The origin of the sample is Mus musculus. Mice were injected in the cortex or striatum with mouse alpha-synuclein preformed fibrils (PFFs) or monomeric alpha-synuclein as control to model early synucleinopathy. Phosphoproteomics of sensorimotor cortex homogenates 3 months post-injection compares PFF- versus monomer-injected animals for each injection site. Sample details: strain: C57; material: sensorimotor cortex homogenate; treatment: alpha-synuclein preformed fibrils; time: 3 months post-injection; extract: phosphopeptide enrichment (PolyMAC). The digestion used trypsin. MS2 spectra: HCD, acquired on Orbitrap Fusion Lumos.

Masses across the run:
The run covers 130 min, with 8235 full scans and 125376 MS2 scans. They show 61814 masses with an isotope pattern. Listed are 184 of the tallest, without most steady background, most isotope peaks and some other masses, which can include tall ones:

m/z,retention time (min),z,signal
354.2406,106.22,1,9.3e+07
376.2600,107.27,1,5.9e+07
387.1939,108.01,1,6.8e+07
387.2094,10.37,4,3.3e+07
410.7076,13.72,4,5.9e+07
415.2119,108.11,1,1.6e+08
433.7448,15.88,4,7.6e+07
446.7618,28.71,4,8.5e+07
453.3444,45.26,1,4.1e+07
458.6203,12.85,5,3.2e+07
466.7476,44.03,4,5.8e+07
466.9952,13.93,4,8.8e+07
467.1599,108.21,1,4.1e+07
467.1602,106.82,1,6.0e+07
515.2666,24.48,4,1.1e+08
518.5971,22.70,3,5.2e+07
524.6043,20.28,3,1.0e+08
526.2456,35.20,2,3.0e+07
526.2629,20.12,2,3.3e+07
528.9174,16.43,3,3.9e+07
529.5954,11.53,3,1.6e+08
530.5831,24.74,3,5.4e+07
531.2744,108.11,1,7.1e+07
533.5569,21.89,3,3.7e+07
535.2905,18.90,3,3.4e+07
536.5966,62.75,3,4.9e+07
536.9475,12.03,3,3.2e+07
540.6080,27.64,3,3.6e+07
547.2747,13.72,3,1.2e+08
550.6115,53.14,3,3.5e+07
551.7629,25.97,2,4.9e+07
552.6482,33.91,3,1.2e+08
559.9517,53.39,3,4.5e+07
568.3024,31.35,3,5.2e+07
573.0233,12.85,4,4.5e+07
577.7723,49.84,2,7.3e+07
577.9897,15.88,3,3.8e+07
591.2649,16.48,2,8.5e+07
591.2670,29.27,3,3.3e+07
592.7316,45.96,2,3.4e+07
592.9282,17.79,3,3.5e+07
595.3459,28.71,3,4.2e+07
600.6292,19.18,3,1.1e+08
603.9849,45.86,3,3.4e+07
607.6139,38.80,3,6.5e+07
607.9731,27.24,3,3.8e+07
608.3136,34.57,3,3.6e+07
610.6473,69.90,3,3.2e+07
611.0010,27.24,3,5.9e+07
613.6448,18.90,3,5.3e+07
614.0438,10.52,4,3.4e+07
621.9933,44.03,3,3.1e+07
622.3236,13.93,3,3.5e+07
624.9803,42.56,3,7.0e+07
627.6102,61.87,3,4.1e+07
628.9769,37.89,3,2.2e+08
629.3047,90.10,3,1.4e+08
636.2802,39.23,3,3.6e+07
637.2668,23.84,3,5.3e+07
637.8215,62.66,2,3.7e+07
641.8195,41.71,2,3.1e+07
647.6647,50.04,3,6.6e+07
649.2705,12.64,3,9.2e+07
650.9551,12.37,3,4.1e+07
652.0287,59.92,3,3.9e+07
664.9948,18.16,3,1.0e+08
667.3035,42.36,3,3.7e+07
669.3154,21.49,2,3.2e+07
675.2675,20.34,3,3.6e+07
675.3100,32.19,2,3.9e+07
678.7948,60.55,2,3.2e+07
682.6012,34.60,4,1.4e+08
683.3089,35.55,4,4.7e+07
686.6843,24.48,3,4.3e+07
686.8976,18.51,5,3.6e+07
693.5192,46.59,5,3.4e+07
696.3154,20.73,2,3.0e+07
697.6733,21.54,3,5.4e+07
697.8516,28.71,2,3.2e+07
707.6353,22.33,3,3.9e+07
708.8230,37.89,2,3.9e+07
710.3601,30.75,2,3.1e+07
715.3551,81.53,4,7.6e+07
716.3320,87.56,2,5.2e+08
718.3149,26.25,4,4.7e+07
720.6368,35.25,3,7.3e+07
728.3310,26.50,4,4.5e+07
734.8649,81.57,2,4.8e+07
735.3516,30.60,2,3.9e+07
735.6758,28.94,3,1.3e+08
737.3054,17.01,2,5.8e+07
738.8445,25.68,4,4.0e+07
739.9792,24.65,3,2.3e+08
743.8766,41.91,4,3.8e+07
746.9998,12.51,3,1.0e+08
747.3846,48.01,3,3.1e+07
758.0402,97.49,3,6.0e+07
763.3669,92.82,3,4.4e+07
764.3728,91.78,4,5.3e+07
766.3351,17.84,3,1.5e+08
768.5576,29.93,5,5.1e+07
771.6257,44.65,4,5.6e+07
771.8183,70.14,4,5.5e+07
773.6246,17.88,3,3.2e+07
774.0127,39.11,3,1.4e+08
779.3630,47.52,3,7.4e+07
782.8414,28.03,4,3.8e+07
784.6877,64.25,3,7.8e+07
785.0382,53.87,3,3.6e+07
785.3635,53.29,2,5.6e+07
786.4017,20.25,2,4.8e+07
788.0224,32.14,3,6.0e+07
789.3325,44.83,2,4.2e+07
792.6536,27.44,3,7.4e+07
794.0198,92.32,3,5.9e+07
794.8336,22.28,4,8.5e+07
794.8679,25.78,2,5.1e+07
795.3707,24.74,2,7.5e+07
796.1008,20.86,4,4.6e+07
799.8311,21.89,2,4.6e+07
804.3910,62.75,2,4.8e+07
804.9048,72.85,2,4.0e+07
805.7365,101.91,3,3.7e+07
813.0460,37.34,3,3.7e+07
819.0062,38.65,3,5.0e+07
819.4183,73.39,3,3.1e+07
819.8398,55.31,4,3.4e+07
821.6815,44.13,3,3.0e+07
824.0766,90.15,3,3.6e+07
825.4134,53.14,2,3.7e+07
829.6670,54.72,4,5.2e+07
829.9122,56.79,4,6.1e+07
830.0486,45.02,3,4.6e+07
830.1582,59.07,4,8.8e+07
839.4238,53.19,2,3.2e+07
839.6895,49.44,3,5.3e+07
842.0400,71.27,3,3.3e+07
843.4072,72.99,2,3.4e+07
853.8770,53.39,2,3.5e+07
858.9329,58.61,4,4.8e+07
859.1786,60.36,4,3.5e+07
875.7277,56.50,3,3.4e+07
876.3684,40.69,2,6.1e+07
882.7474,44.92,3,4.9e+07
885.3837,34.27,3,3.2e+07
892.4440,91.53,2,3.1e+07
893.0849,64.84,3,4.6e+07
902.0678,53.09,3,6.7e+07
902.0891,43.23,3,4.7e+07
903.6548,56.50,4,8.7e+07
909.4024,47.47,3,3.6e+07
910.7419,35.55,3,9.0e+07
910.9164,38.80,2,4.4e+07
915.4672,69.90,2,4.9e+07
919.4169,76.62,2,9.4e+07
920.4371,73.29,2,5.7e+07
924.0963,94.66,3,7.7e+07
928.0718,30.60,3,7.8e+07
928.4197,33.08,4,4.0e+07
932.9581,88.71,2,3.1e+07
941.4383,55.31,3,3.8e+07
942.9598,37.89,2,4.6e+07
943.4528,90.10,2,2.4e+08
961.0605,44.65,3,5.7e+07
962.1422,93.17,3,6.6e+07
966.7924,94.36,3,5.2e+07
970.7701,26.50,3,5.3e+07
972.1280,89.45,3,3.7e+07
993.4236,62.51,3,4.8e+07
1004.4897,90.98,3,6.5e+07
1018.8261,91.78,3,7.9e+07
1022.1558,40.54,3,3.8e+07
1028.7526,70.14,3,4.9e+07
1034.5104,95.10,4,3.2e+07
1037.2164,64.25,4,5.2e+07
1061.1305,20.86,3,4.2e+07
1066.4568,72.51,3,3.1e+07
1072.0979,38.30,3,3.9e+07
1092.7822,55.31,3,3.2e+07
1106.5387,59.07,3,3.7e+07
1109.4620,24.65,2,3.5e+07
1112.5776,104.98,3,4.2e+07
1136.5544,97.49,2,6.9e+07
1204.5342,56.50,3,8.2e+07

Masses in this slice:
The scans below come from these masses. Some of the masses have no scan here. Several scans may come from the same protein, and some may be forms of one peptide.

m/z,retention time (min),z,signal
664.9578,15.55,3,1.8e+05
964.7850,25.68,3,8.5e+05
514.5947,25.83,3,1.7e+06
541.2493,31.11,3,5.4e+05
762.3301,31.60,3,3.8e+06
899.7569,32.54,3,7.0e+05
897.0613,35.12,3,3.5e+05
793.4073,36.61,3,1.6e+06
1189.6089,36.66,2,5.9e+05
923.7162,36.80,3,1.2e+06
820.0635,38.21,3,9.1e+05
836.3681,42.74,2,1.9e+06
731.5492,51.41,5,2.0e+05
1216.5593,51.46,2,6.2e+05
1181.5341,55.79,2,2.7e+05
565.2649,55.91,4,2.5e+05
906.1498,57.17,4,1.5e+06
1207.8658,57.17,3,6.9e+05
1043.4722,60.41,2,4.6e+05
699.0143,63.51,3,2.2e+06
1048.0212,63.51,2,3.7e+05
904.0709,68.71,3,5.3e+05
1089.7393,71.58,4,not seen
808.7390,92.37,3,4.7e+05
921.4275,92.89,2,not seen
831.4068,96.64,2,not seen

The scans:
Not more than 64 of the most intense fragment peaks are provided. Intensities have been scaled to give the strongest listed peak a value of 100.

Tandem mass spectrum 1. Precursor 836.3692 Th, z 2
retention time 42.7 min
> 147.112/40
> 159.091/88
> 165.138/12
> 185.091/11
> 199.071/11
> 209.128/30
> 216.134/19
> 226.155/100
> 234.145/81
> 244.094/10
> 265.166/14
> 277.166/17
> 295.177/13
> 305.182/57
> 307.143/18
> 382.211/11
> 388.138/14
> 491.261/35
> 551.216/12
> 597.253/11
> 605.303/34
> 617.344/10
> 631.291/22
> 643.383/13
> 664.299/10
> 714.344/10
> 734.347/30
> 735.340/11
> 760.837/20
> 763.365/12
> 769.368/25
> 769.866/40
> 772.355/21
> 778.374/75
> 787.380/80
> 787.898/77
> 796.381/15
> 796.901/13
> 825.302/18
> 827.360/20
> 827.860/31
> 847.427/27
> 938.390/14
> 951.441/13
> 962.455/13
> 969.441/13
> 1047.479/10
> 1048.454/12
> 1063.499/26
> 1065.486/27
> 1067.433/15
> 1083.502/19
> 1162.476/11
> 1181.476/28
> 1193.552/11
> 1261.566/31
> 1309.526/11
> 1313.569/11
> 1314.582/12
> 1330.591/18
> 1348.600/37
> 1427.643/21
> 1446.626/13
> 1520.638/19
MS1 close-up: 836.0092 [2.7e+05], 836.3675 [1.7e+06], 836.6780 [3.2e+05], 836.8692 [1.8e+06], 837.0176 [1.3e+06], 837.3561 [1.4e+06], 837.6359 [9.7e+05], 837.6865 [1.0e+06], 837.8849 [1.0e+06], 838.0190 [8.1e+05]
Fragment matches: {"226.16": "b2", "159.09": "imm(W)", "234.15": "y2", "787.38": "precursor-H3PO4++", "305.18": "y3", "147.11": "y1", "1348.60": "y12-H3PO4", "491.26": "y4", "605.30": "y5", "1261.57": "y11-H3PO4", "827.86": "precursor-NH3++", "209.13": "b2-NH3", "734.35": "y6", "1181.48": "b10", "847.43": "y7", "1063.50": "y9", "631.29": "y11-H3PO4++", "1427.64": "b13-H3PO4", "827.36": "precursor-H2O++", "1083.50": "b10-H3PO4", "216.13": "y2-H2O", "825.30": "b7", "1067.43": "b9", "938.39": "b8", "969.44": "b9-H3PO4", "962.46": "y8", "295.18": "b3-H2O", "185.09": "internal PS", "382.21": "b4-H3PO4", "244.09": "internal EN"}
Top candidate: KPSS[+79.9663]ETDIENWASK (low); or KPS[+79.9663]SETDIENWASK (low)
The doubt is over which residue is modified.

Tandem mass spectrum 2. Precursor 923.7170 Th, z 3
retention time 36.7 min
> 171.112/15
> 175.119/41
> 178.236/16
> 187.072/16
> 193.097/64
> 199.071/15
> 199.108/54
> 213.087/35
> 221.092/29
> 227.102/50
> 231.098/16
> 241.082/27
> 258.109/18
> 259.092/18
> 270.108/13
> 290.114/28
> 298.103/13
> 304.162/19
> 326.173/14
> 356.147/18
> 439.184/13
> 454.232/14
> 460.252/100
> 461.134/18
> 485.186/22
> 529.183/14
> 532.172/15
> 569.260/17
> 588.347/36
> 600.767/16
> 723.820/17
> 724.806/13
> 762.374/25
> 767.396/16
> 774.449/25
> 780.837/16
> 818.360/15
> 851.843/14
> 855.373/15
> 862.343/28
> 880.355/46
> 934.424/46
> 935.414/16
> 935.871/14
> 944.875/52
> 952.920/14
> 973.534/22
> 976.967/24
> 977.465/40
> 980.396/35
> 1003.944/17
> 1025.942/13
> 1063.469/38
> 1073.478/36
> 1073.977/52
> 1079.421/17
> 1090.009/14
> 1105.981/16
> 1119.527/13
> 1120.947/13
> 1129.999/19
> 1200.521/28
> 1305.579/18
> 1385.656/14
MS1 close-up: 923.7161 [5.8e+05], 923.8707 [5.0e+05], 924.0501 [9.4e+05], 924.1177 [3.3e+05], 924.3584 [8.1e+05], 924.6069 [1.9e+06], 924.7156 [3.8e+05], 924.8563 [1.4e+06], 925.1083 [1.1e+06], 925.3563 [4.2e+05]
Fragment matches: {"460.25": "y4", "193.10": "a2", "175.12": "y1", "588.35": "y5", "221.09": "b2", "290.11": "b3-H2O", "774.45": "y7", "569.26": "internal PDIQD", "454.23": "internal PDIQ", "326.17": "internal PDI", "439.18": "internal PEPD"}
Top candidate: GYSSPEPDIQDS[+79.9663]SGS[+79.9663]EAQSVKPSTR (very low); or GYSSPEPDIQDS[+79.9663]S[+79.9663]GSEAQSVKPSTR (very low); or GYSSPEPDIQDSS[+79.9663]GS[+79.9663]EAQSVKPSTR (very low); or GYSS[+79.9663]PEPDIQDS[+79.9663]SGSEAQSVKPSTR (very low)
The doubt is over which residue is modified.

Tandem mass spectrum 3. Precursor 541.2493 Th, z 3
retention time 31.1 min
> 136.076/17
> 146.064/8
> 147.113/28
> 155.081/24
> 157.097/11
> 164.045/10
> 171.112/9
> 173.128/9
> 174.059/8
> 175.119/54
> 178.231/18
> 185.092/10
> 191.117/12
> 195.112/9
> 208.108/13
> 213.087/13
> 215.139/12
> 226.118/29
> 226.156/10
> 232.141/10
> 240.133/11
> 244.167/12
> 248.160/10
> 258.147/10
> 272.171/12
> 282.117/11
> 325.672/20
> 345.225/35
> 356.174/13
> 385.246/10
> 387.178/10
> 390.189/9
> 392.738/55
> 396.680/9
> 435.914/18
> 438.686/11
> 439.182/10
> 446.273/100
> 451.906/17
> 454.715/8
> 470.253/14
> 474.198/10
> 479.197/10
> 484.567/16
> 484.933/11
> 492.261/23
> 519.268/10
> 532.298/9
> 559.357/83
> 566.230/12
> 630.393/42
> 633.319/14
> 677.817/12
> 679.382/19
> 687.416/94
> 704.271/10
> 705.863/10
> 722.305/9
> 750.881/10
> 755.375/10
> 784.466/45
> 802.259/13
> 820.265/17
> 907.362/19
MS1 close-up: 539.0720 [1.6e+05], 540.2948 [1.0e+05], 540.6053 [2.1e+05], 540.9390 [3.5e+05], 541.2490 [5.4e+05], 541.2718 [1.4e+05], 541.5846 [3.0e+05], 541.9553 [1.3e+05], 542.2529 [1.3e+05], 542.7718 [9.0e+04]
Fragment matches: {"446.27": "y4", "687.42": "y7", "559.36": "y5", "392.74": "y8++", "175.12": "y1", "784.47": "y8", "630.39": "y6", "345.23": "y3", "226.12": "internal PGA", "155.08": "internal PG", "820.27": "b8-H2O", "215.14": "internal LT", "566.23": "b6-H3PO4", "157.10": "internal SP-CO", "282.12": "b3", "479.20": "b5-H3PO4", "232.14": "y2", "385.25": "internal LTLG", "185.09": "internal SP", "171.11": "internal LG"}
Top candidate: GSHS[+79.9663]QSSSPGALTLGR (low); or GSHSQS[+79.9663]SSPGALTLGR (very low); or GSHSQSSS[+79.9663]PGALTLGR (very low); or GSHSQSS[+79.9663]SPGALTLGR (very low)
The doubt is over which residue is modified.

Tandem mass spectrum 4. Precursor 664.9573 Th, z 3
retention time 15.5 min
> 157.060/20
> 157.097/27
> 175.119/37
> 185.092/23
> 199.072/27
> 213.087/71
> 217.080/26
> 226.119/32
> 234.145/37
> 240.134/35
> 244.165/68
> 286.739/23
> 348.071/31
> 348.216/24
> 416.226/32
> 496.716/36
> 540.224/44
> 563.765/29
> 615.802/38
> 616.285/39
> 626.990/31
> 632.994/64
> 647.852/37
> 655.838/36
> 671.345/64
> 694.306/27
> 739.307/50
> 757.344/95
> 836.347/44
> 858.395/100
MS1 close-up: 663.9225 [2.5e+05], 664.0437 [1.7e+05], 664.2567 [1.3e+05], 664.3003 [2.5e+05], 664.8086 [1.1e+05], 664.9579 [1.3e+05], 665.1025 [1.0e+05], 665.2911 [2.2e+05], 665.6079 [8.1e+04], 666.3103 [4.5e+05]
Fragment matches: {"858.40": "b8", "757.34": "b7", "244.17": "y2", "739.31": "y7", "836.35": "y8", "416.23": "b4", "157.10": "y3-H3PO4++"}
Top candidate: TASRPEDTPDSPSGPSS[+79.9663]PK (medium); or TASRPEDTPDS[+79.9663]PSGPSSPK (very low); or TASRPEDTPDSPSGPS[+79.9663]SPK (very low)
The doubt is over which residue is modified.

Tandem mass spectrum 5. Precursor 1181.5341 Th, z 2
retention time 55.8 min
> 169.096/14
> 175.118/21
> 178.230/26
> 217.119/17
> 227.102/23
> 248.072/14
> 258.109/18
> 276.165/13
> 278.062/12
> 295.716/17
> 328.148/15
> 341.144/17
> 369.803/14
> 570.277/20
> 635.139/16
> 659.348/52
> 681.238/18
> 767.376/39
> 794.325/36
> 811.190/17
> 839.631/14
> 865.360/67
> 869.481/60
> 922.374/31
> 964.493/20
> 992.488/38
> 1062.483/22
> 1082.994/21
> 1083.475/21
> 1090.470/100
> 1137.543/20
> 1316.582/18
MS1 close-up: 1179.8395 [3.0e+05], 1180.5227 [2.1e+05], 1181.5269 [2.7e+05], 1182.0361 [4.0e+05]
Fragment matches: {"1090.47": "b11", "865.36": "b8", "767.38": "b8-H3PO4", "992.49": "b11-H3PO4", "794.33": "b7", "922.37": "b9", "227.10": "internal PE", "1062.48": "a11", "570.28": "internal PETLE", "681.24": "b6", "258.11": "internal EQ", "1316.58": "b13", "217.12": "y2", "169.10": "internal PA"}
Top candidate: RGS[+79.9663]GQDLAGPAPETLEQTEGATP (fairly high)

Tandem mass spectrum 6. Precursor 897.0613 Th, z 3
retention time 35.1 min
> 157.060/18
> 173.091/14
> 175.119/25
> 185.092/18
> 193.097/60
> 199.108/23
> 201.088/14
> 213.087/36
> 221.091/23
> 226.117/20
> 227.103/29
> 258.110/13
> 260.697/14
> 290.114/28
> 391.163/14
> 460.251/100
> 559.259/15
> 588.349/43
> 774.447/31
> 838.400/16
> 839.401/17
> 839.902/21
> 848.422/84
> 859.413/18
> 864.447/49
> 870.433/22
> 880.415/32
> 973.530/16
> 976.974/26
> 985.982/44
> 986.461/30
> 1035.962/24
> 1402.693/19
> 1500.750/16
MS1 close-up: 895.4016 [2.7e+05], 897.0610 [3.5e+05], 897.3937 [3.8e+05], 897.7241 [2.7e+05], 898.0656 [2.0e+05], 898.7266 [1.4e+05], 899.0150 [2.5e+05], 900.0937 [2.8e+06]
Fragment matches: {"460.25": "y4", "193.10": "a2", "985.98": "y19-H3PO4++", "588.35": "y5", "213.09": "internal PD", "774.45": "y7", "227.10": "internal PE", "290.11": "b3-H2O", "175.12": "y1", "221.09": "b2", "199.11": "internal PE-CO", "1402.69": "y14-H3PO4", "185.09": "internal SP", "973.53": "y9", "173.09": "internal EA-CO", "201.09": "internal EA"}
Top candidate: GYSSPEPDIQDSSGS[+79.9663]EAQSVKPSTR (very low); or GYSSPEPDIQDSS[+79.9663]GSEAQSVKPSTR (very low); or GYSSPEPDIQDS[+79.9663]SGSEAQSVKPSTR (very low)
The doubt is over which residue is modified.

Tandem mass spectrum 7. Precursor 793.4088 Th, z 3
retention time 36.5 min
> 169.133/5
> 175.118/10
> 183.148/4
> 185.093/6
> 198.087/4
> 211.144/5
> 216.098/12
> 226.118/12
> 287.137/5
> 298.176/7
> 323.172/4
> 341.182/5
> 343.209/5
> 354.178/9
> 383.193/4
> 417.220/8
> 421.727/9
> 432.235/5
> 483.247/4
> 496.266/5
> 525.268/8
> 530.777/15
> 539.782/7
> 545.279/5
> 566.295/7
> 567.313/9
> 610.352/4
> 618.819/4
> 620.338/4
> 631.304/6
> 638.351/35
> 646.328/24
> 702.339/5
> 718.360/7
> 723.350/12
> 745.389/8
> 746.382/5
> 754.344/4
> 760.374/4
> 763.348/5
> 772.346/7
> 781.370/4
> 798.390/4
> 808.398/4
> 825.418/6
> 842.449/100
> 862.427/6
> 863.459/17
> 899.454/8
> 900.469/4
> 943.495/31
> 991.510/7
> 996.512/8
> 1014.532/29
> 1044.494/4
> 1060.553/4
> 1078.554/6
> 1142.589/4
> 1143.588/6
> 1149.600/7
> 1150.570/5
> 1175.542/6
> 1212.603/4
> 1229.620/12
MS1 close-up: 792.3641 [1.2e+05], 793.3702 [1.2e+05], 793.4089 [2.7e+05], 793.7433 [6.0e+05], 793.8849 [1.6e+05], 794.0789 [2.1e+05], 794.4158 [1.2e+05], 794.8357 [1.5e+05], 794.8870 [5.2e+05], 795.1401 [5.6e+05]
Fragment matches: {"842.45": "y8", "638.35": "b7", "943.50": "y9", "1014.53": "y10", "646.33": "y6", "863.46": "b9", "216.10": "internal QS", "1229.62": "y12", "226.12": "internal PQ", "175.12": "y1", "421.73": "y8++", "354.18": "internal PQQ", "567.31": "b6", "417.22": "y4", "745.39": "y7", "996.51": "y10-H2O", "525.27": "internal PSPTAA", "298.18": "b3", "566.30": "internal PTAAPQ", "991.51": "b10", "1149.60": "b12", "825.42": "y8-NH3", "185.09": "internal PS", "1143.59": "y11 isotope", "1078.55": "b11", "862.43": "y17-NH3++", "341.18": "internal PTAA", "545.28": "y5", "211.14": "b2", "287.14": "internal QSA", "1212.60": "y12-NH3", "383.19": "internal PSPT", "183.15": "a2", "198.09": "internal QS-H2O", "1142.59": "y11", "620.34": "b7-H2O", "610.35": "a7"}
Top candidate: LPSPTAAPQQSASQATPVTQGQGR (high)

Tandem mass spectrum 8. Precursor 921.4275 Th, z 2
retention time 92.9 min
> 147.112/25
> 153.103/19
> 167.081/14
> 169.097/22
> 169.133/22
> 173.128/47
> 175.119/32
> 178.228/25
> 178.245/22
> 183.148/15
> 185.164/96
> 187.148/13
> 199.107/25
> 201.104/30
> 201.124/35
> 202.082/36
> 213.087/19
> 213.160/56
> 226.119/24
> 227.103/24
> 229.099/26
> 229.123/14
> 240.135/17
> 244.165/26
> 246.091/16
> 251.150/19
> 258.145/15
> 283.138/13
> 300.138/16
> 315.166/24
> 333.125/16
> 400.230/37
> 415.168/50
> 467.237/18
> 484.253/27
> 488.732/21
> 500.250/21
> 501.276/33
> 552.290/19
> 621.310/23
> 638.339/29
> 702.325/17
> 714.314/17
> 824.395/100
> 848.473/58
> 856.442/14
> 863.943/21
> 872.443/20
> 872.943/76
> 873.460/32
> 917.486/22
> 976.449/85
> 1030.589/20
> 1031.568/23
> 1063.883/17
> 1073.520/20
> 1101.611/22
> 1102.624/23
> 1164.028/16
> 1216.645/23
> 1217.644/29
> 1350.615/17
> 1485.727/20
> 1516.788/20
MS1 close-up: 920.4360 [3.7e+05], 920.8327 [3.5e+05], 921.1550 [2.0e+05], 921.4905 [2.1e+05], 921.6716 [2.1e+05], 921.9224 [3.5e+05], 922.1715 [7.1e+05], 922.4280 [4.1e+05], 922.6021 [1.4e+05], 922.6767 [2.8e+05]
Fragment matches: {"848.47": "y7", "415.17": "b4", "400.23": "y3", "501.28": "y4", "175.12": "y1", "201.10": "a2", "638.34": "y5", "1217.64": "y11-H3PO4 isotope", "484.25": "y4-NH3", "229.10": "b2", "621.31": "y5-NH3", "1102.62": "y10-H3PO4 isotope", "1216.65": "y11-H3PO4", "917.49": "y8-H3PO4", "1101.61": "y10-H3PO4", "1030.59": "y9-H3PO4", "872.44": "precursor-H3PO4++", "714.31": "b7", "300.14": "b3"}
Top candidate: PMADLDALS[+79.9663]PIHTPQR (fairly high)

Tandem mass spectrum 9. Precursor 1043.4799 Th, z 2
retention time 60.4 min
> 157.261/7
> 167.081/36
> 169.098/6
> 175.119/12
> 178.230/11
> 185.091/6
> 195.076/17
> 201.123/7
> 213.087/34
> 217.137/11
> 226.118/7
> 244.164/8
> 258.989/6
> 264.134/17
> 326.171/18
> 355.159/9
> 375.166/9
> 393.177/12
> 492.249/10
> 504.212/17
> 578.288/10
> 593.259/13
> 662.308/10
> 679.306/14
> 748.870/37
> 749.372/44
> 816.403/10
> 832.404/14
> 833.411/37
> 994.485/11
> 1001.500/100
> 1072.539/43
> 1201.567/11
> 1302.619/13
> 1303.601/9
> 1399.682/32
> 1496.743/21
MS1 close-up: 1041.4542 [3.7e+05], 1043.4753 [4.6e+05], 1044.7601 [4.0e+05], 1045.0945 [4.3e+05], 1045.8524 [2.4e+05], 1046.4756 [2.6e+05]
Fragment matches: {"1001.50": "y10", "749.37": "y15++ isotope", "1072.54": "y11", "833.41": "y8", "748.87": "y15++", "213.09": "b2", "1399.68": "y14", "1496.74": "y15", "326.17": "b3", "195.08": "b2-H2O", "1302.62": "y13", "175.12": "y1", "994.49": "precursor-H3PO4++", "578.29": "y5", "492.25": "b5-H3PO4", "185.09": "a2", "169.10": "internal AP"}
Top candidate: PDLPS[+79.9663]PPTEAPAPASNTSTR (high)

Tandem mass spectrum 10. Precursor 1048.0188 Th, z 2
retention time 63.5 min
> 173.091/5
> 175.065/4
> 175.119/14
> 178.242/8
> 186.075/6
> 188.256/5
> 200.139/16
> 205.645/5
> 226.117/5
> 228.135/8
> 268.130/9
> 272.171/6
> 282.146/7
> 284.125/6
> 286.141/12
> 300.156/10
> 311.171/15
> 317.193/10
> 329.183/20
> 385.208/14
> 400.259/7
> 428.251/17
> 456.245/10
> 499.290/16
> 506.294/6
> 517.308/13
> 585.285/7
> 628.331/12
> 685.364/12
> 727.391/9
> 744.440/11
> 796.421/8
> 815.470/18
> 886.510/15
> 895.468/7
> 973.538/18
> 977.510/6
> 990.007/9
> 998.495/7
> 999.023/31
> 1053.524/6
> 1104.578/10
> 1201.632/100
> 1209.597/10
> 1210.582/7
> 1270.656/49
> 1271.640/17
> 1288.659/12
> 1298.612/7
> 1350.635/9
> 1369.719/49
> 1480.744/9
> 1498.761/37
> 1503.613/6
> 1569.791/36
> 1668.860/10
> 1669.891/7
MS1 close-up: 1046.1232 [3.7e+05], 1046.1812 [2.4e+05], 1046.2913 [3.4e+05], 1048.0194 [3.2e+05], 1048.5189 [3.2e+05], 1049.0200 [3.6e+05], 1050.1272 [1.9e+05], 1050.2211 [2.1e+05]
Fragment matches: {"1201.63": "y12", "1369.72": "y14-H3PO4", "1270.66": "y13-H3PO4", "1498.76": "y15-H3PO4", "1569.79": "y16-H3PO4", "999.02": "precursor-H3PO4++", "329.18": "b3", "973.54": "y10", "815.47": "y8", "428.25": "b4", "499.29": "b5", "200.14": "b2", "311.17": "b3-H2O", "886.51": "y9", "175.12": "y1", "517.31": "y5", "685.36": "y14-H3PO4++", "628.33": "b6", "744.44": "y7", "300.16": "internal EVA", "1104.58": "y11", "1668.86": "y17-H3PO4", "317.19": "y3", "727.39": "b7", "1480.74": "b15-H3PO4", "1350.64": "y13-H2O", "796.42": "b8-H3PO4", "228.14": "internal NI", "282.15": "internal EVA-H2O"}
Top candidate: AKEVAEVS[+79.9663]PMSAANISIAAR (high)

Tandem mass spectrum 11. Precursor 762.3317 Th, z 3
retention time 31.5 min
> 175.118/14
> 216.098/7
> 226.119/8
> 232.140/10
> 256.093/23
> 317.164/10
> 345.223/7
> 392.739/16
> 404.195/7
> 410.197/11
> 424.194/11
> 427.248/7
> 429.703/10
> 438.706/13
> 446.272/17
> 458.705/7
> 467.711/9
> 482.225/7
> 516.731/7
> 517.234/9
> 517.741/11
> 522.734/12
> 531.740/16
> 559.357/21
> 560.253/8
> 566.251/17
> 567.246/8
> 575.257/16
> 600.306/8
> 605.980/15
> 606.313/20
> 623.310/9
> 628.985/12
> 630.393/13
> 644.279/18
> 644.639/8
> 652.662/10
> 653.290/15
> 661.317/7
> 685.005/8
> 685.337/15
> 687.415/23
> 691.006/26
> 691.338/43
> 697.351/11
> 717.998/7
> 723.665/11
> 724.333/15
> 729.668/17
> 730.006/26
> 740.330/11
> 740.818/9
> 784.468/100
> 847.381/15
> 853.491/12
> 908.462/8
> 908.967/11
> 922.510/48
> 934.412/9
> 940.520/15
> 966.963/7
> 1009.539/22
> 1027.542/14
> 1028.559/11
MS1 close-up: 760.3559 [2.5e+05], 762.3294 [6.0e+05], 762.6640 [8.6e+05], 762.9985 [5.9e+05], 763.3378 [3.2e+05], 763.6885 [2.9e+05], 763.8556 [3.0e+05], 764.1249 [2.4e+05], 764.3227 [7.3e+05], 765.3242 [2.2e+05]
Fragment matches: {"784.47": "y8", "730.01": "precursor-H3PO4+++ isotope", "256.09": "b3-H3PO4", "687.42": "y7", "559.36": "y5", "446.27": "y4", "729.67": "precursor-H3PO4+++", "531.74": "b11-H3PO4++", "575.26": "b12-H3PO4++", "392.74": "y8++", "847.38": "b9-H3PO4", "940.52": "y10-H3PO4", "175.12": "y1", "630.39": "y6", "853.49": "y9-H3PO4", "424.19": "b9-H3PO4++", "232.14": "y2", "467.71": "b10-H3PO4++", "934.41": "b10-H3PO4", "226.12": "internal PGA", "644.64": "y19+++", "216.10": "internal SQ", "427.25": "y9-H3PO4++", "345.22": "y3"}
Top candidate: DAS[+79.9663]PGRGSHSQSSS[+79.9663]PGALTLGR (medium); or DASPGRGS[+79.9663]HSQSSS[+79.9663]PGALTLGR (very low)
The doubt is over which residue is modified.

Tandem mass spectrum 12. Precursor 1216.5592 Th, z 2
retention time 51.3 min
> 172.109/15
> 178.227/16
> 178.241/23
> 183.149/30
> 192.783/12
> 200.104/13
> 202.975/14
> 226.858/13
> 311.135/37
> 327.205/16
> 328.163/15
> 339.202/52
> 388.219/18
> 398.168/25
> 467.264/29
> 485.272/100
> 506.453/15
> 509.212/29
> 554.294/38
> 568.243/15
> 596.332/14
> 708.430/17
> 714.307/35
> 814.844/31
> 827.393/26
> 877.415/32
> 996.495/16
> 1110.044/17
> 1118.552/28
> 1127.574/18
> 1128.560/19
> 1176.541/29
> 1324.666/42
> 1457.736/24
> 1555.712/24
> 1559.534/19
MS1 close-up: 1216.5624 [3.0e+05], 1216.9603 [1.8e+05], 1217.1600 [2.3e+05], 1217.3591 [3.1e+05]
Fragment matches: {"485.27": "y5", "554.29": "y6-H3PO4", "877.42": "y8", "1176.54": "b11-H3PO4", "467.26": "y5-H2O", "1555.71": "b14", "1457.74": "b14-H3PO4", "388.22": "y4"}
Top candidate: AC[+57.0215]TLELGPHQS[+79.9663]PALPKS[+79.9663]PPGSK (low); or AC[+57.0215]T[+79.9663]LELGPHQSPALPKS[+79.9663]PPGSK (very low)
The doubt is over which residue is modified.

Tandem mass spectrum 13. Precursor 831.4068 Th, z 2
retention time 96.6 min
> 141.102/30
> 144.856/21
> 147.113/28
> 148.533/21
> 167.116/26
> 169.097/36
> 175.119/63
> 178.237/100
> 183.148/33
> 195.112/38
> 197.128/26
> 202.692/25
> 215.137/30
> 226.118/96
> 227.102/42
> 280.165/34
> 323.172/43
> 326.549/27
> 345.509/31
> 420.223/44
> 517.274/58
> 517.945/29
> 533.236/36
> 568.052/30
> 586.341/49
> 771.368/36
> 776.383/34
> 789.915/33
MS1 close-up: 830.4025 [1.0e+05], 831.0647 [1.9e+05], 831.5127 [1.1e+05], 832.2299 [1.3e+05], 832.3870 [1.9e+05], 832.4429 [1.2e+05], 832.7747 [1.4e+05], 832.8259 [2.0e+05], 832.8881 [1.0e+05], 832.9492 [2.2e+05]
Fragment matches: nothing assigned
Top candidate: unknown

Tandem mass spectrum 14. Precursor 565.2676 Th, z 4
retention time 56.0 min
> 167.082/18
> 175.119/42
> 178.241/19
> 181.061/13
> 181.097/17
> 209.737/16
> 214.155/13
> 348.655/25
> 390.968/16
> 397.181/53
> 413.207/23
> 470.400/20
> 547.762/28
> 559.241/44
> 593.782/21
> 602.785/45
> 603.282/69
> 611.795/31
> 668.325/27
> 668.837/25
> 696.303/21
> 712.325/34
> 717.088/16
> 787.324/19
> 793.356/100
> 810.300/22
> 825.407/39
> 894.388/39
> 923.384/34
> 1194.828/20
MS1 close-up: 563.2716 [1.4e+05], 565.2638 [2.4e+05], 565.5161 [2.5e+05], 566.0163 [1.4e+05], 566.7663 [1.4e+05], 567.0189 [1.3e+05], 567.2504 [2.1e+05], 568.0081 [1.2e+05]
Fragment matches: {"793.36": "y6", "603.28": "y10-NH3++", "397.18": "y6++", "602.79": "y10-H2O++", "559.24": "y4", "175.12": "y1", "825.41": "b8-H3PO4", "894.39": "y7", "923.38": "b8", "712.33": "b7-H3PO4", "611.80": "y10++", "547.76": "y9++", "668.33": "y11++", "348.66": "y5++", "413.21": "b8-H3PO4++", "810.30": "b7", "696.30": "y5"}
Top candidate: SKS[+79.9663]DPSQLIQSLTPHSC[+57.0215]HR (low); or S[+79.9663]KSDPSQLIQSLTPHSC[+57.0215]HR (very low); or SKSDPS[+79.9663]QLIQSLTPHSC[+57.0215]HR (very low)
The doubt is over which residue is modified.

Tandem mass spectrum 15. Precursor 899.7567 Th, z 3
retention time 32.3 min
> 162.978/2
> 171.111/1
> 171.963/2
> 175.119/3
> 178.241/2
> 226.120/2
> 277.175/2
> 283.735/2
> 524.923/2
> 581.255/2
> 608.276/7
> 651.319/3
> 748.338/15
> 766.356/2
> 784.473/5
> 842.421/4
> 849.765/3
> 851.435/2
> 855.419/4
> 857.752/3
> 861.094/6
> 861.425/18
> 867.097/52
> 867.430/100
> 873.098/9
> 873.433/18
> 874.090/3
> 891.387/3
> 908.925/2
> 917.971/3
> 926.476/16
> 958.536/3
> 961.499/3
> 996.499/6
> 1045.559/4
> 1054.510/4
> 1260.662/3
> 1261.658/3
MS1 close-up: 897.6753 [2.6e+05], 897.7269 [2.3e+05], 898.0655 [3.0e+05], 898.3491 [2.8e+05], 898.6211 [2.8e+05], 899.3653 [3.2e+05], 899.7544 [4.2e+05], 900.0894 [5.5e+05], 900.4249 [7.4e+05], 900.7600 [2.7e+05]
Fragment matches: {"867.43": "precursor-H3PO4+++ isotope", "867.10": "precursor-H3PO4+++", "926.48": "y19++", "748.34": "b7-H3PO4", "608.28": "b5", "996.50": "y21-H3PO4++", "784.47": "y8", "1045.56": "y11", "175.12": "y1", "917.97": "y19-NH3++", "1261.66": "y13 isotope", "1260.66": "y13", "958.54": "y10", "226.12": "internal PGA"}
Top candidate: [-17.0265]-QPQRDAS[+79.9663]PGRGSHSQSSSPGALTLGR (fairly high)

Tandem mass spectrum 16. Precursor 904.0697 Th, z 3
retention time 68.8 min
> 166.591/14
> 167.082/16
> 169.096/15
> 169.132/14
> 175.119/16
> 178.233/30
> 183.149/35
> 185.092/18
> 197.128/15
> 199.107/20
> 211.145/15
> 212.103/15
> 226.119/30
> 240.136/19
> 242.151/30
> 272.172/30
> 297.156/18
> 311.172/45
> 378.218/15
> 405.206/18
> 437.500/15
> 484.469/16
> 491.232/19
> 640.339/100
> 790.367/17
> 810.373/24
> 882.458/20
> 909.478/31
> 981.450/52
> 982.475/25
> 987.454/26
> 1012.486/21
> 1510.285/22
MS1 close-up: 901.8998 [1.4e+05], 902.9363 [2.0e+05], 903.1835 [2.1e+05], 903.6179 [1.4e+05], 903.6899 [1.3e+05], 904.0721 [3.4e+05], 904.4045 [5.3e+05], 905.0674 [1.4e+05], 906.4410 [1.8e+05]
Fragment matches: {"640.34": "y6", "981.45": "y9", "272.17": "y2", "242.15": "b3", "982.48": "b9", "491.23": "y9++", "405.21": "b4", "175.12": "y1"}
Top candidate: GAIYS[+79.9663]IPISEDGGGGSSTPEDPAEAPR (very low); or GAIYSIPISEDGGGGSST[+79.9663]PEDPAEAPR (very low); or GAIYSIPISEDGGGGS[+79.9663]STPEDPAEAPR (very low); or GAIYSIPISEDGGGGSS[+79.9663]TPEDPAEAPR (very low)
The doubt is over which residue is modified.

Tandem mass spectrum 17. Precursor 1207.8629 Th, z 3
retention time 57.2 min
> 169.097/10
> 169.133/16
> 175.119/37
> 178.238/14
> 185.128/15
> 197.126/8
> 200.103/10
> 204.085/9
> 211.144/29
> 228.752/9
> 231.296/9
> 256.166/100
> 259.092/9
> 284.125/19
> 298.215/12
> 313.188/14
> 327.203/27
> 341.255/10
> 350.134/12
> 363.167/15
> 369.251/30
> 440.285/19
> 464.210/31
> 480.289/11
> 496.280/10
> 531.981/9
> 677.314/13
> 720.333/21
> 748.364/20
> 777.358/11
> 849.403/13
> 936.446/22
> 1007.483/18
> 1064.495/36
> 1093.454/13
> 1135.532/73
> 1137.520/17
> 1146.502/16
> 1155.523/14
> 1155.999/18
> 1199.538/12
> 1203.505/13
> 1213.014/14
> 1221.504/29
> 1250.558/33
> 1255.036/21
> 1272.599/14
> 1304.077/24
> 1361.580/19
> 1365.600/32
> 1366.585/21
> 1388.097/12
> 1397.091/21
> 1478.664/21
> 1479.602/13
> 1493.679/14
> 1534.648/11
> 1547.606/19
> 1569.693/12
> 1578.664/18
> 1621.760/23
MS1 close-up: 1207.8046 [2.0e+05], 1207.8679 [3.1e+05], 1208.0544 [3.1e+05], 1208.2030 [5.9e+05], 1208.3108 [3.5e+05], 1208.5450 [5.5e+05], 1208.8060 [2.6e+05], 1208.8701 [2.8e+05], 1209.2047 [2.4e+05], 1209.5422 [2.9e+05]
Fragment matches: {"256.17": "b3", "1135.53": "y12", "175.12": "y1", "1064.50": "y11", "1250.56": "y13", "1365.60": "y14", "464.21": "y4", "369.25": "b4", "1304.08": "y25-H3PO4++", "1621.76": "y16", "936.45": "y9", "1397.09": "y27-H3PO4++", "748.36": "y7", "1361.58": "y26-H3PO4++", "440.29": "b5", "1007.48": "y10", "1137.52": "b21-H3PO4++", "1146.50": "y22-H2O++", "363.17": "internal AQY", "185.13": "internal AL", "313.19": "internal LAQ", "1493.68": "y15", "1213.01": "y23++", "677.31": "y6", "849.40": "y8", "350.13": "internal YAD", "200.10": "internal AQ", "341.26": "a4", "259.09": "internal EE"}
Top candidate: AALLAQYADVT[+79.9663]DEEDEADKKDDAGASTANVSSDR (high)

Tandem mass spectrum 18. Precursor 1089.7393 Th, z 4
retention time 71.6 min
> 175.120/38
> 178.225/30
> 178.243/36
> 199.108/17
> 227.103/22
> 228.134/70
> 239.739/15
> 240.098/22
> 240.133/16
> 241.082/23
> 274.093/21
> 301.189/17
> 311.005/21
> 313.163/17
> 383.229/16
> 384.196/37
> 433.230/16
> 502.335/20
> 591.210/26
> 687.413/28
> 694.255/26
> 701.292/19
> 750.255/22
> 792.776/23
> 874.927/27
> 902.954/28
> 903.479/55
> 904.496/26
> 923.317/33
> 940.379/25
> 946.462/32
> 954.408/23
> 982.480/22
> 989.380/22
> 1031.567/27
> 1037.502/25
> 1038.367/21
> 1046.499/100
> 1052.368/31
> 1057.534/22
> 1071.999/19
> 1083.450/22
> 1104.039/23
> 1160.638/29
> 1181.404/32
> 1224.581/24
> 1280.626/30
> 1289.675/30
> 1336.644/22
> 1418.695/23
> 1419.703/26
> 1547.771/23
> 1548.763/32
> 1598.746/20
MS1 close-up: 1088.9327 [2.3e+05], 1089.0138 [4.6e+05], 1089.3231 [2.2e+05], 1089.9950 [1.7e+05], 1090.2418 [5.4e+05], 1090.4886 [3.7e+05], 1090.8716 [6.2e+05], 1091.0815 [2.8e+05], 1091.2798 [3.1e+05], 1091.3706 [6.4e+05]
Fragment matches: {"1046.50": "y19++", "903.48": "y8", "175.12": "y1", "384.20": "b4-H3PO4", "923.32": "b9", "1181.40": "b11", "1548.76": "y13 isotope", "946.46": "y17++", "1052.37": "b10", "1289.68": "y11", "1160.64": "y10", "687.41": "y6", "902.95": "y16++", "1031.57": "y9", "694.26": "b6", "1419.70": "y12 isotope", "591.21": "b11++", "1037.50": "y19-H2O++", "1224.58": "y22++", "1418.70": "y12", "1547.77": "y13", "954.41": "b10-H3PO4", "1336.64": "y24-NH3++", "1083.45": "b11-H3PO4", "502.34": "y4", "313.16": "b3-H3PO4"}
Top candidate: SRS[+79.9663]APDGGDEETQEQLQDQIAESGSIEEEEKTDNATLLR (fairly high); or S[+79.9663]RSAPDGGDEETQEQLQDQIAESGSIEEEEKTDNATLLR (very low)
The doubt is over which residue is modified.

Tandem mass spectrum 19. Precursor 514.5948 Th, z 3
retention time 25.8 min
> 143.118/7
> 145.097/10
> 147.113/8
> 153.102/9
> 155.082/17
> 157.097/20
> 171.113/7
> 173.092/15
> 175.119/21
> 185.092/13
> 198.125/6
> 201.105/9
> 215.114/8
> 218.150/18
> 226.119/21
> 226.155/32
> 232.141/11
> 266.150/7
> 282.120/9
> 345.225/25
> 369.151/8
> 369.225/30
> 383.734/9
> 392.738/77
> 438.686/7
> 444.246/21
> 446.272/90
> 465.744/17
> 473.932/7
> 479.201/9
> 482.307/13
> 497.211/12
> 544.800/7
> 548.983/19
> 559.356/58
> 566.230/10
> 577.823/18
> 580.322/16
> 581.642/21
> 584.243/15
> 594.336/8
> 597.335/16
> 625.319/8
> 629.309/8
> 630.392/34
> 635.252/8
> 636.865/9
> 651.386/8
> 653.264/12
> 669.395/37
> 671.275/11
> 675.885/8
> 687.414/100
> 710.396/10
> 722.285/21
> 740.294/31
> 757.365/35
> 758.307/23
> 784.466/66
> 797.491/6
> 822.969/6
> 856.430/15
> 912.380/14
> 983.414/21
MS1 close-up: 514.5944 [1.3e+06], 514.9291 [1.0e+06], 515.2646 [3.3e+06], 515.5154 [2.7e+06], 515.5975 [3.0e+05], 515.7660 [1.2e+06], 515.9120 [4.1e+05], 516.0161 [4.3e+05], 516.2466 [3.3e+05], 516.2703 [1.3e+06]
Fragment matches: {"687.41": "y7", "446.27": "y4", "392.74": "y8++", "784.47": "y8", "559.36": "y5", "630.39": "y6", "740.29": "b8-H2O", "345.23": "y3", "758.31": "b8", "983.41": "b11", "175.12": "y1", "226.12": "internal PGA", "157.10": "internal SP-CO", "155.08": "internal PG", "584.24": "b6", "912.38": "b10", "185.09": "internal SP", "497.21": "b5", "653.26": "b7-H2O", "232.14": "y2", "671.28": "b7", "566.23": "b6-H2O", "282.12": "b3", "383.73": "y8-H2O++", "479.20": "b5-H2O", "215.11": "y2-NH3", "369.15": "b4", "171.11": "internal LG", "143.12": "internal LG-CO"}
Top candidate: GSHSQSSSPGALTLGR (high)

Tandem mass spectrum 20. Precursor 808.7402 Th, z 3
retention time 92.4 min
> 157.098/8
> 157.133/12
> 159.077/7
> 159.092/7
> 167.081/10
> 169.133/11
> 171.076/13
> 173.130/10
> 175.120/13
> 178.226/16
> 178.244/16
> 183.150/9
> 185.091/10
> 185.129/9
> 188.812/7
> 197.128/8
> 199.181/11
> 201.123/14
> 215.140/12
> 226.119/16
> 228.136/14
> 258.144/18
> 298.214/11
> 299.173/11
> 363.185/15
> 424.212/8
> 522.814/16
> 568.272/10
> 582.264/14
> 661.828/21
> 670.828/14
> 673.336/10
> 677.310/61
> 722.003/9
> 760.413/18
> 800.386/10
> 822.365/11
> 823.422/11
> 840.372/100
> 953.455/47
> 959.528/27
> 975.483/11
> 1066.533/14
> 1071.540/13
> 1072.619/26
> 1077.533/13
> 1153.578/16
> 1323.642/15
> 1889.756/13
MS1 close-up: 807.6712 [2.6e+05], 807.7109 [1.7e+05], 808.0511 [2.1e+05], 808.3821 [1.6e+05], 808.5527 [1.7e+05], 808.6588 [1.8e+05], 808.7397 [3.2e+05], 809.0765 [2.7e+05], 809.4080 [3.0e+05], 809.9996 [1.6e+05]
Fragment matches: {"840.37": "y7", "677.31": "y6", "953.46": "y8", "959.53": "b9-H3PO4", "1072.62": "b10-H3PO4", "258.14": "y2-H2O", "1153.58": "y10", "363.19": "y3", "1066.53": "y9", "201.12": "internal SL", "670.83": "b12-H2O++", "1071.54": "y19-H3PO4++", "215.14": "internal LT", "157.13": "a2", "298.21": "b3", "822.37": "y7-H2O", "173.13": "internal SL-CO", "185.13": "b2", "197.13": "internal LT-H2O"}
Top candidate: LALLIHNDS[+79.9663]LTSLIYGEQSEK (fairly high)

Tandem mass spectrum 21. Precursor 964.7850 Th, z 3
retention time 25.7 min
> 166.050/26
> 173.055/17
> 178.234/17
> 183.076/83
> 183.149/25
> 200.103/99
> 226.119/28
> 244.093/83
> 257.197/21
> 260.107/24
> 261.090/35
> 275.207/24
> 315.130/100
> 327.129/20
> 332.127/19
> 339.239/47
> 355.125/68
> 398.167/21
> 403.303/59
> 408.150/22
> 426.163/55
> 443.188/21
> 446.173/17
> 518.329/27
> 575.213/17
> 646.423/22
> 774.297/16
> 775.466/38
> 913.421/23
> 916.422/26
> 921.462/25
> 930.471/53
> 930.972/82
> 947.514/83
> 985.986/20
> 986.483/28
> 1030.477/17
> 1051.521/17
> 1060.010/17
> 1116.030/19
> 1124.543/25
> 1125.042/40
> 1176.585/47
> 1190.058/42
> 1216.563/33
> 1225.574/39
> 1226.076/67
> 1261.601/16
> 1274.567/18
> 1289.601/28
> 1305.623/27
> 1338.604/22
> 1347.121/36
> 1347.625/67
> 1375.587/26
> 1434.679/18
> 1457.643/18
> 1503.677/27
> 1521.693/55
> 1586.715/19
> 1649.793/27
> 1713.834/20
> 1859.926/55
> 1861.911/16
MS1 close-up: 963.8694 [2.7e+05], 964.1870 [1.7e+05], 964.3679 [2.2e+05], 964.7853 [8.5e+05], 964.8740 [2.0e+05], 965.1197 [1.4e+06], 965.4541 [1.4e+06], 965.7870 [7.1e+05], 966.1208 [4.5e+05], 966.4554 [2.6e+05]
Fragment matches: {"315.13": "b3", "200.10": "b2", "183.08": "b2-NH3", "244.09": "internal DAG", "1347.63": "y24++ isotope", "1226.08": "y21++ isotope", "426.16": "b5-NH3", "1176.59": "y21-H3PO4++", "1225.57": "y21++", "1347.12": "y24++", "1216.56": "y21-H2O++", "1289.60": "y23++", "1338.60": "y24-NH3++", "443.19": "b5", "1457.64": "b14-H2O", "1030.48": "y18++", "1261.60": "y10"}
Top candidate: AQDAGVYQC[+57.0215]LASNPVGT[+79.9663]VVS[+79.9663]KEAVLR (low); or AQDAGVYQC[+57.0215]LAS[+79.9663]NPVGTVVS[+79.9663]KEAVLR (very low); or AQDAGVYQC[+57.0215]LAS[+79.9663]NPVGT[+79.9663]VVSKEAVLR (very low)
The doubt is over which residue is modified.

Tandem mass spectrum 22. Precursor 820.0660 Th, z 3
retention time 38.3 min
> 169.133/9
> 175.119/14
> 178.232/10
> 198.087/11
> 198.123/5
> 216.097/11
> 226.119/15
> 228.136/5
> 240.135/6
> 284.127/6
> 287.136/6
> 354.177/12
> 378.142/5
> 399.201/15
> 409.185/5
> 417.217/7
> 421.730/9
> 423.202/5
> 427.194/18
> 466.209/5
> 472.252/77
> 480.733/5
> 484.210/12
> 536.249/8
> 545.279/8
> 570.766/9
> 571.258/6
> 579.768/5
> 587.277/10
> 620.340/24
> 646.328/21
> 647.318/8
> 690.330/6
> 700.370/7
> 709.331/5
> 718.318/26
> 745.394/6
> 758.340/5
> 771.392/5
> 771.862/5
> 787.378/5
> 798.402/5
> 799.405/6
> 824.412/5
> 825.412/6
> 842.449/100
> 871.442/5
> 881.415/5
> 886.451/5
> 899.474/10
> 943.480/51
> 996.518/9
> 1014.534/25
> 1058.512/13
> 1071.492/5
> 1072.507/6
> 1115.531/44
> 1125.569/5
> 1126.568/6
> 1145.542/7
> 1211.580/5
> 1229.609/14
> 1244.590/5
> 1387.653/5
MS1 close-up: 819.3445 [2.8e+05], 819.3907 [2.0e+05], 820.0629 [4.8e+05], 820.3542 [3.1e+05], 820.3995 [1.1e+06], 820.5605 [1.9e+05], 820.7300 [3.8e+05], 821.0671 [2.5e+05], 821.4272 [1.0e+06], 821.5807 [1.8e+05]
Against scan 7, the neutral mass is about 79.97 Da heavier. Shared peaks include scan 7's y4, y5, y6, y7, y8, y8++, y10 and y12. Moved by the same mass: that scan's b3 to 378.14, b7 to 718.32, b10 to 1071.49.
Fragment matches: {"842.45": "y8", "472.25": "y9++", "1115.53": "y22-H2O++", "718.32": "b7", "1014.53": "y10", "620.34": "b7-H3PO4", "646.33": "y6", "226.12": "internal PQ", "1229.61": "y12", "175.12": "y1", "354.18": "internal PQQ", "216.10": "internal QS", "198.09": "internal QS-H2O", "996.52": "y10-H2O", "421.73": "y8++", "545.28": "y5", "417.22": "y4", "240.14": "internal AAP", "1126.57": "y11-NH3 isotope", "745.39": "y7", "287.14": "internal QSA", "825.41": "y8-NH3", "1125.57": "y11-NH3", "1071.49": "b10", "378.14": "b3", "198.12": "internal PQ-CO"}
Top candidate: LPS[+79.9663]PTAAPQQSASQATPVTQGQGR (fairly high); or LPSPT[+79.9663]AAPQQSASQATPVTQGQGR (very low)
The doubt is over which residue is modified.

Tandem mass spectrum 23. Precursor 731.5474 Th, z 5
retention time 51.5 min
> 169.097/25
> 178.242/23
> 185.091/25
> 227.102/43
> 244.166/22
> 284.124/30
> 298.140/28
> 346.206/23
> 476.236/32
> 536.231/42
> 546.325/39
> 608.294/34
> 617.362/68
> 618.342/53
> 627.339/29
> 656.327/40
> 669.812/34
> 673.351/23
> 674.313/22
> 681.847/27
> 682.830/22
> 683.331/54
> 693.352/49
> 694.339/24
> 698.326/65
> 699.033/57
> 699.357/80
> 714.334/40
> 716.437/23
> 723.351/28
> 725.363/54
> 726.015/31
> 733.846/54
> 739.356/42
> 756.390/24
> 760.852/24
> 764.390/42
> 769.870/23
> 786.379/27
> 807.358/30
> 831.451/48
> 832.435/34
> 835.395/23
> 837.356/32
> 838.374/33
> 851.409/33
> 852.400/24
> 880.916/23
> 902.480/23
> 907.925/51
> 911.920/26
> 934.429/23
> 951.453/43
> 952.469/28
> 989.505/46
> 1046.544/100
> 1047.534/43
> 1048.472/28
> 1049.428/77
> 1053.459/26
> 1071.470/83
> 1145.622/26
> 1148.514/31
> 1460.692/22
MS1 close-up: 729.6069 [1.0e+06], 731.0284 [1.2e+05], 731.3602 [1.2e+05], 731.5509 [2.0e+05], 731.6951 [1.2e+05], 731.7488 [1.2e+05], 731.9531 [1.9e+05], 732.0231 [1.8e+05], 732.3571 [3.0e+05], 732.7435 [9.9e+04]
Fragment matches: {"1071.47": "y10", "698.33": "y14++", "733.85": "y15++", "907.93": "b17-NH3++", "536.23": "y10++", "739.36": "b13++", "669.81": "y13++", "608.29": "y19+++", "837.36": "y8", "284.12": "internal PEG", "681.85": "b12++", "1053.46": "y10-H2O", "911.92": "y19++", "760.85": "y16-NH3++", "852.40": "b15++", "880.92": "b16++", "1460.69": "b13-NH3"}
Top candidate: QRS[+79.9663]LEKGPSLSVDPEGAPSTAAGPGLPHGEGSTAC[+57.0215]R (very low); or QRSLEKGPS[+79.9663]LSVDPEGAPSTAAGPGLPHGEGSTAC[+57.0215]R (very low); or QRSLEKGPSLS[+79.9663]VDPEGAPSTAAGPGLPHGEGSTAC[+57.0215]R (very low)
The doubt is over which residue is modified.

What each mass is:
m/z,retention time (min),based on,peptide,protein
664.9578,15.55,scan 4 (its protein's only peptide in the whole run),TASRPEDTPDSPSGPSS[+79.9663]PK (site uncertain),Carmil1 (rests on one peptide)
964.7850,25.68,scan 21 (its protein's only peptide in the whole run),AQDAGVYQC[+57.0215]LASNPVGT[+79.9663]VVS[+79.9663]KEAVLR (only a guess),"Cntn2, if the peptide is right (rests on one peptide)"
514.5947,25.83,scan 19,GSHSQSSSPGALTLGR,Syn1
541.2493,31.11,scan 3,GSHS[+79.9663]QSSSPGALTLGR (site uncertain),Syn1
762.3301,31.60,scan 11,DAS[+79.9663]PGRGSHSQSSS[+79.9663]PGALTLGR (site uncertain),Syn1
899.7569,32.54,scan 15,[-17.0265]-QPQRDAS[+79.9663]PGRGSHSQSSSPGALTLGR,Syn1
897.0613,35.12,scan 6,GYSSPEPDIQDSSGS[+79.9663]EAQSVKPSTR (site uncertain),Osbpl8
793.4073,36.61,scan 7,LPSPTAAPQQSASQATPVTQGQGR,Syn1
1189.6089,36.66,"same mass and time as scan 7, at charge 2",LPSPTAAPQQSASQATPVTQGQGR,Syn1
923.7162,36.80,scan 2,GYSSPEPDIQDS[+79.9663]SGS[+79.9663]EAQSVKPSTR (only a guess),"Osbpl8, if the peptide is right"
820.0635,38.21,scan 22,LPS[+79.9663]PTAAPQQSASQATPVTQGQGR (site uncertain),Syn1
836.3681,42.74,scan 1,KPSS[+79.9663]ETDIENWASK (site uncertain),Arhgap39
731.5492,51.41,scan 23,QRS[+79.9663]LEKGPSLSVDPEGAPSTAAGPGLPHGEGSTAC[+57.0215]R (site uncertain),Cacna1b
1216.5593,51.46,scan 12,AC[+57.0215]TLELGPHQS[+79.9663]PALPKS[+79.9663]PPGSK (uncertain),"Farp1, if the peptide is right"
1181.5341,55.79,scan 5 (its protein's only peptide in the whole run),RGS[+79.9663]GQDLAGPAPETLEQTEGATP,Pde7b (rests on one peptide)
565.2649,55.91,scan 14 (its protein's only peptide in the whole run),SKS[+79.9663]DPSQLIQSLTPHSC[+57.0215]HR (site uncertain),Tnfaip3 (rests on one peptide)
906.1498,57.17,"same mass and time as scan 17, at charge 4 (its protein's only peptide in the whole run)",AALLAQYADVT[+79.9663]DEEDEADKKDDAGASTANVSSDR,Ccdc43 (rests on one peptide)
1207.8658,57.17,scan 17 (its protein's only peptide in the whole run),AALLAQYADVT[+79.9663]DEEDEADKKDDAGASTANVSSDR,Ccdc43 (rests on one peptide)
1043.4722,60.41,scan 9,PDLPS[+79.9663]PPTEAPAPASNTSTR,Tom1l2
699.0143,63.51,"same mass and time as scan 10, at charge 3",AKEVAEVS[+79.9663]PMSAANISIAAR,Cacna1b
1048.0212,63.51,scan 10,AKEVAEVS[+79.9663]PMSAANISIAAR,Cacna1b
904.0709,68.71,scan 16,GAIYS[+79.9663]IPISEDGGGGSSTPEDPAEAPR (only a guess),"Bcan, if the peptide is right"
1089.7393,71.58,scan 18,SRS[+79.9663]APDGGDEETQEQLQDQIAESGSIEEEEKTDNATLLR (site uncertain),Wdfy3
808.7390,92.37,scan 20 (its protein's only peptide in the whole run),LALLIHNDS[+79.9663]LTSLIYGEQSEK,Tmem63c (rests on one peptide)
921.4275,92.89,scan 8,PMADLDALS[+79.9663]PIHTPQR,Tom1l2
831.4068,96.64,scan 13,no label,-

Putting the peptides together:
- Scans 3, 7, 11, 15, 19 and 22: 4 peptides of Synapsin-1 (Syn1, O88935). These scans cover residues 421-446 and 508-531 of its 706 residues.
- Scans 8 and 9: 2 peptides of TOM1-like protein 2 (Tom1l2, Q5SRX1). These scans cover residues 152-167 and 475-494 of its 507 residues.
- Scans 10 and 23: 2 peptides of Voltage-dependent N-type calcium channel subunit alpha-1B (Cacna1b, O55017). These scans cover residues 738-757 and 2054-2089 of its 2327 residues.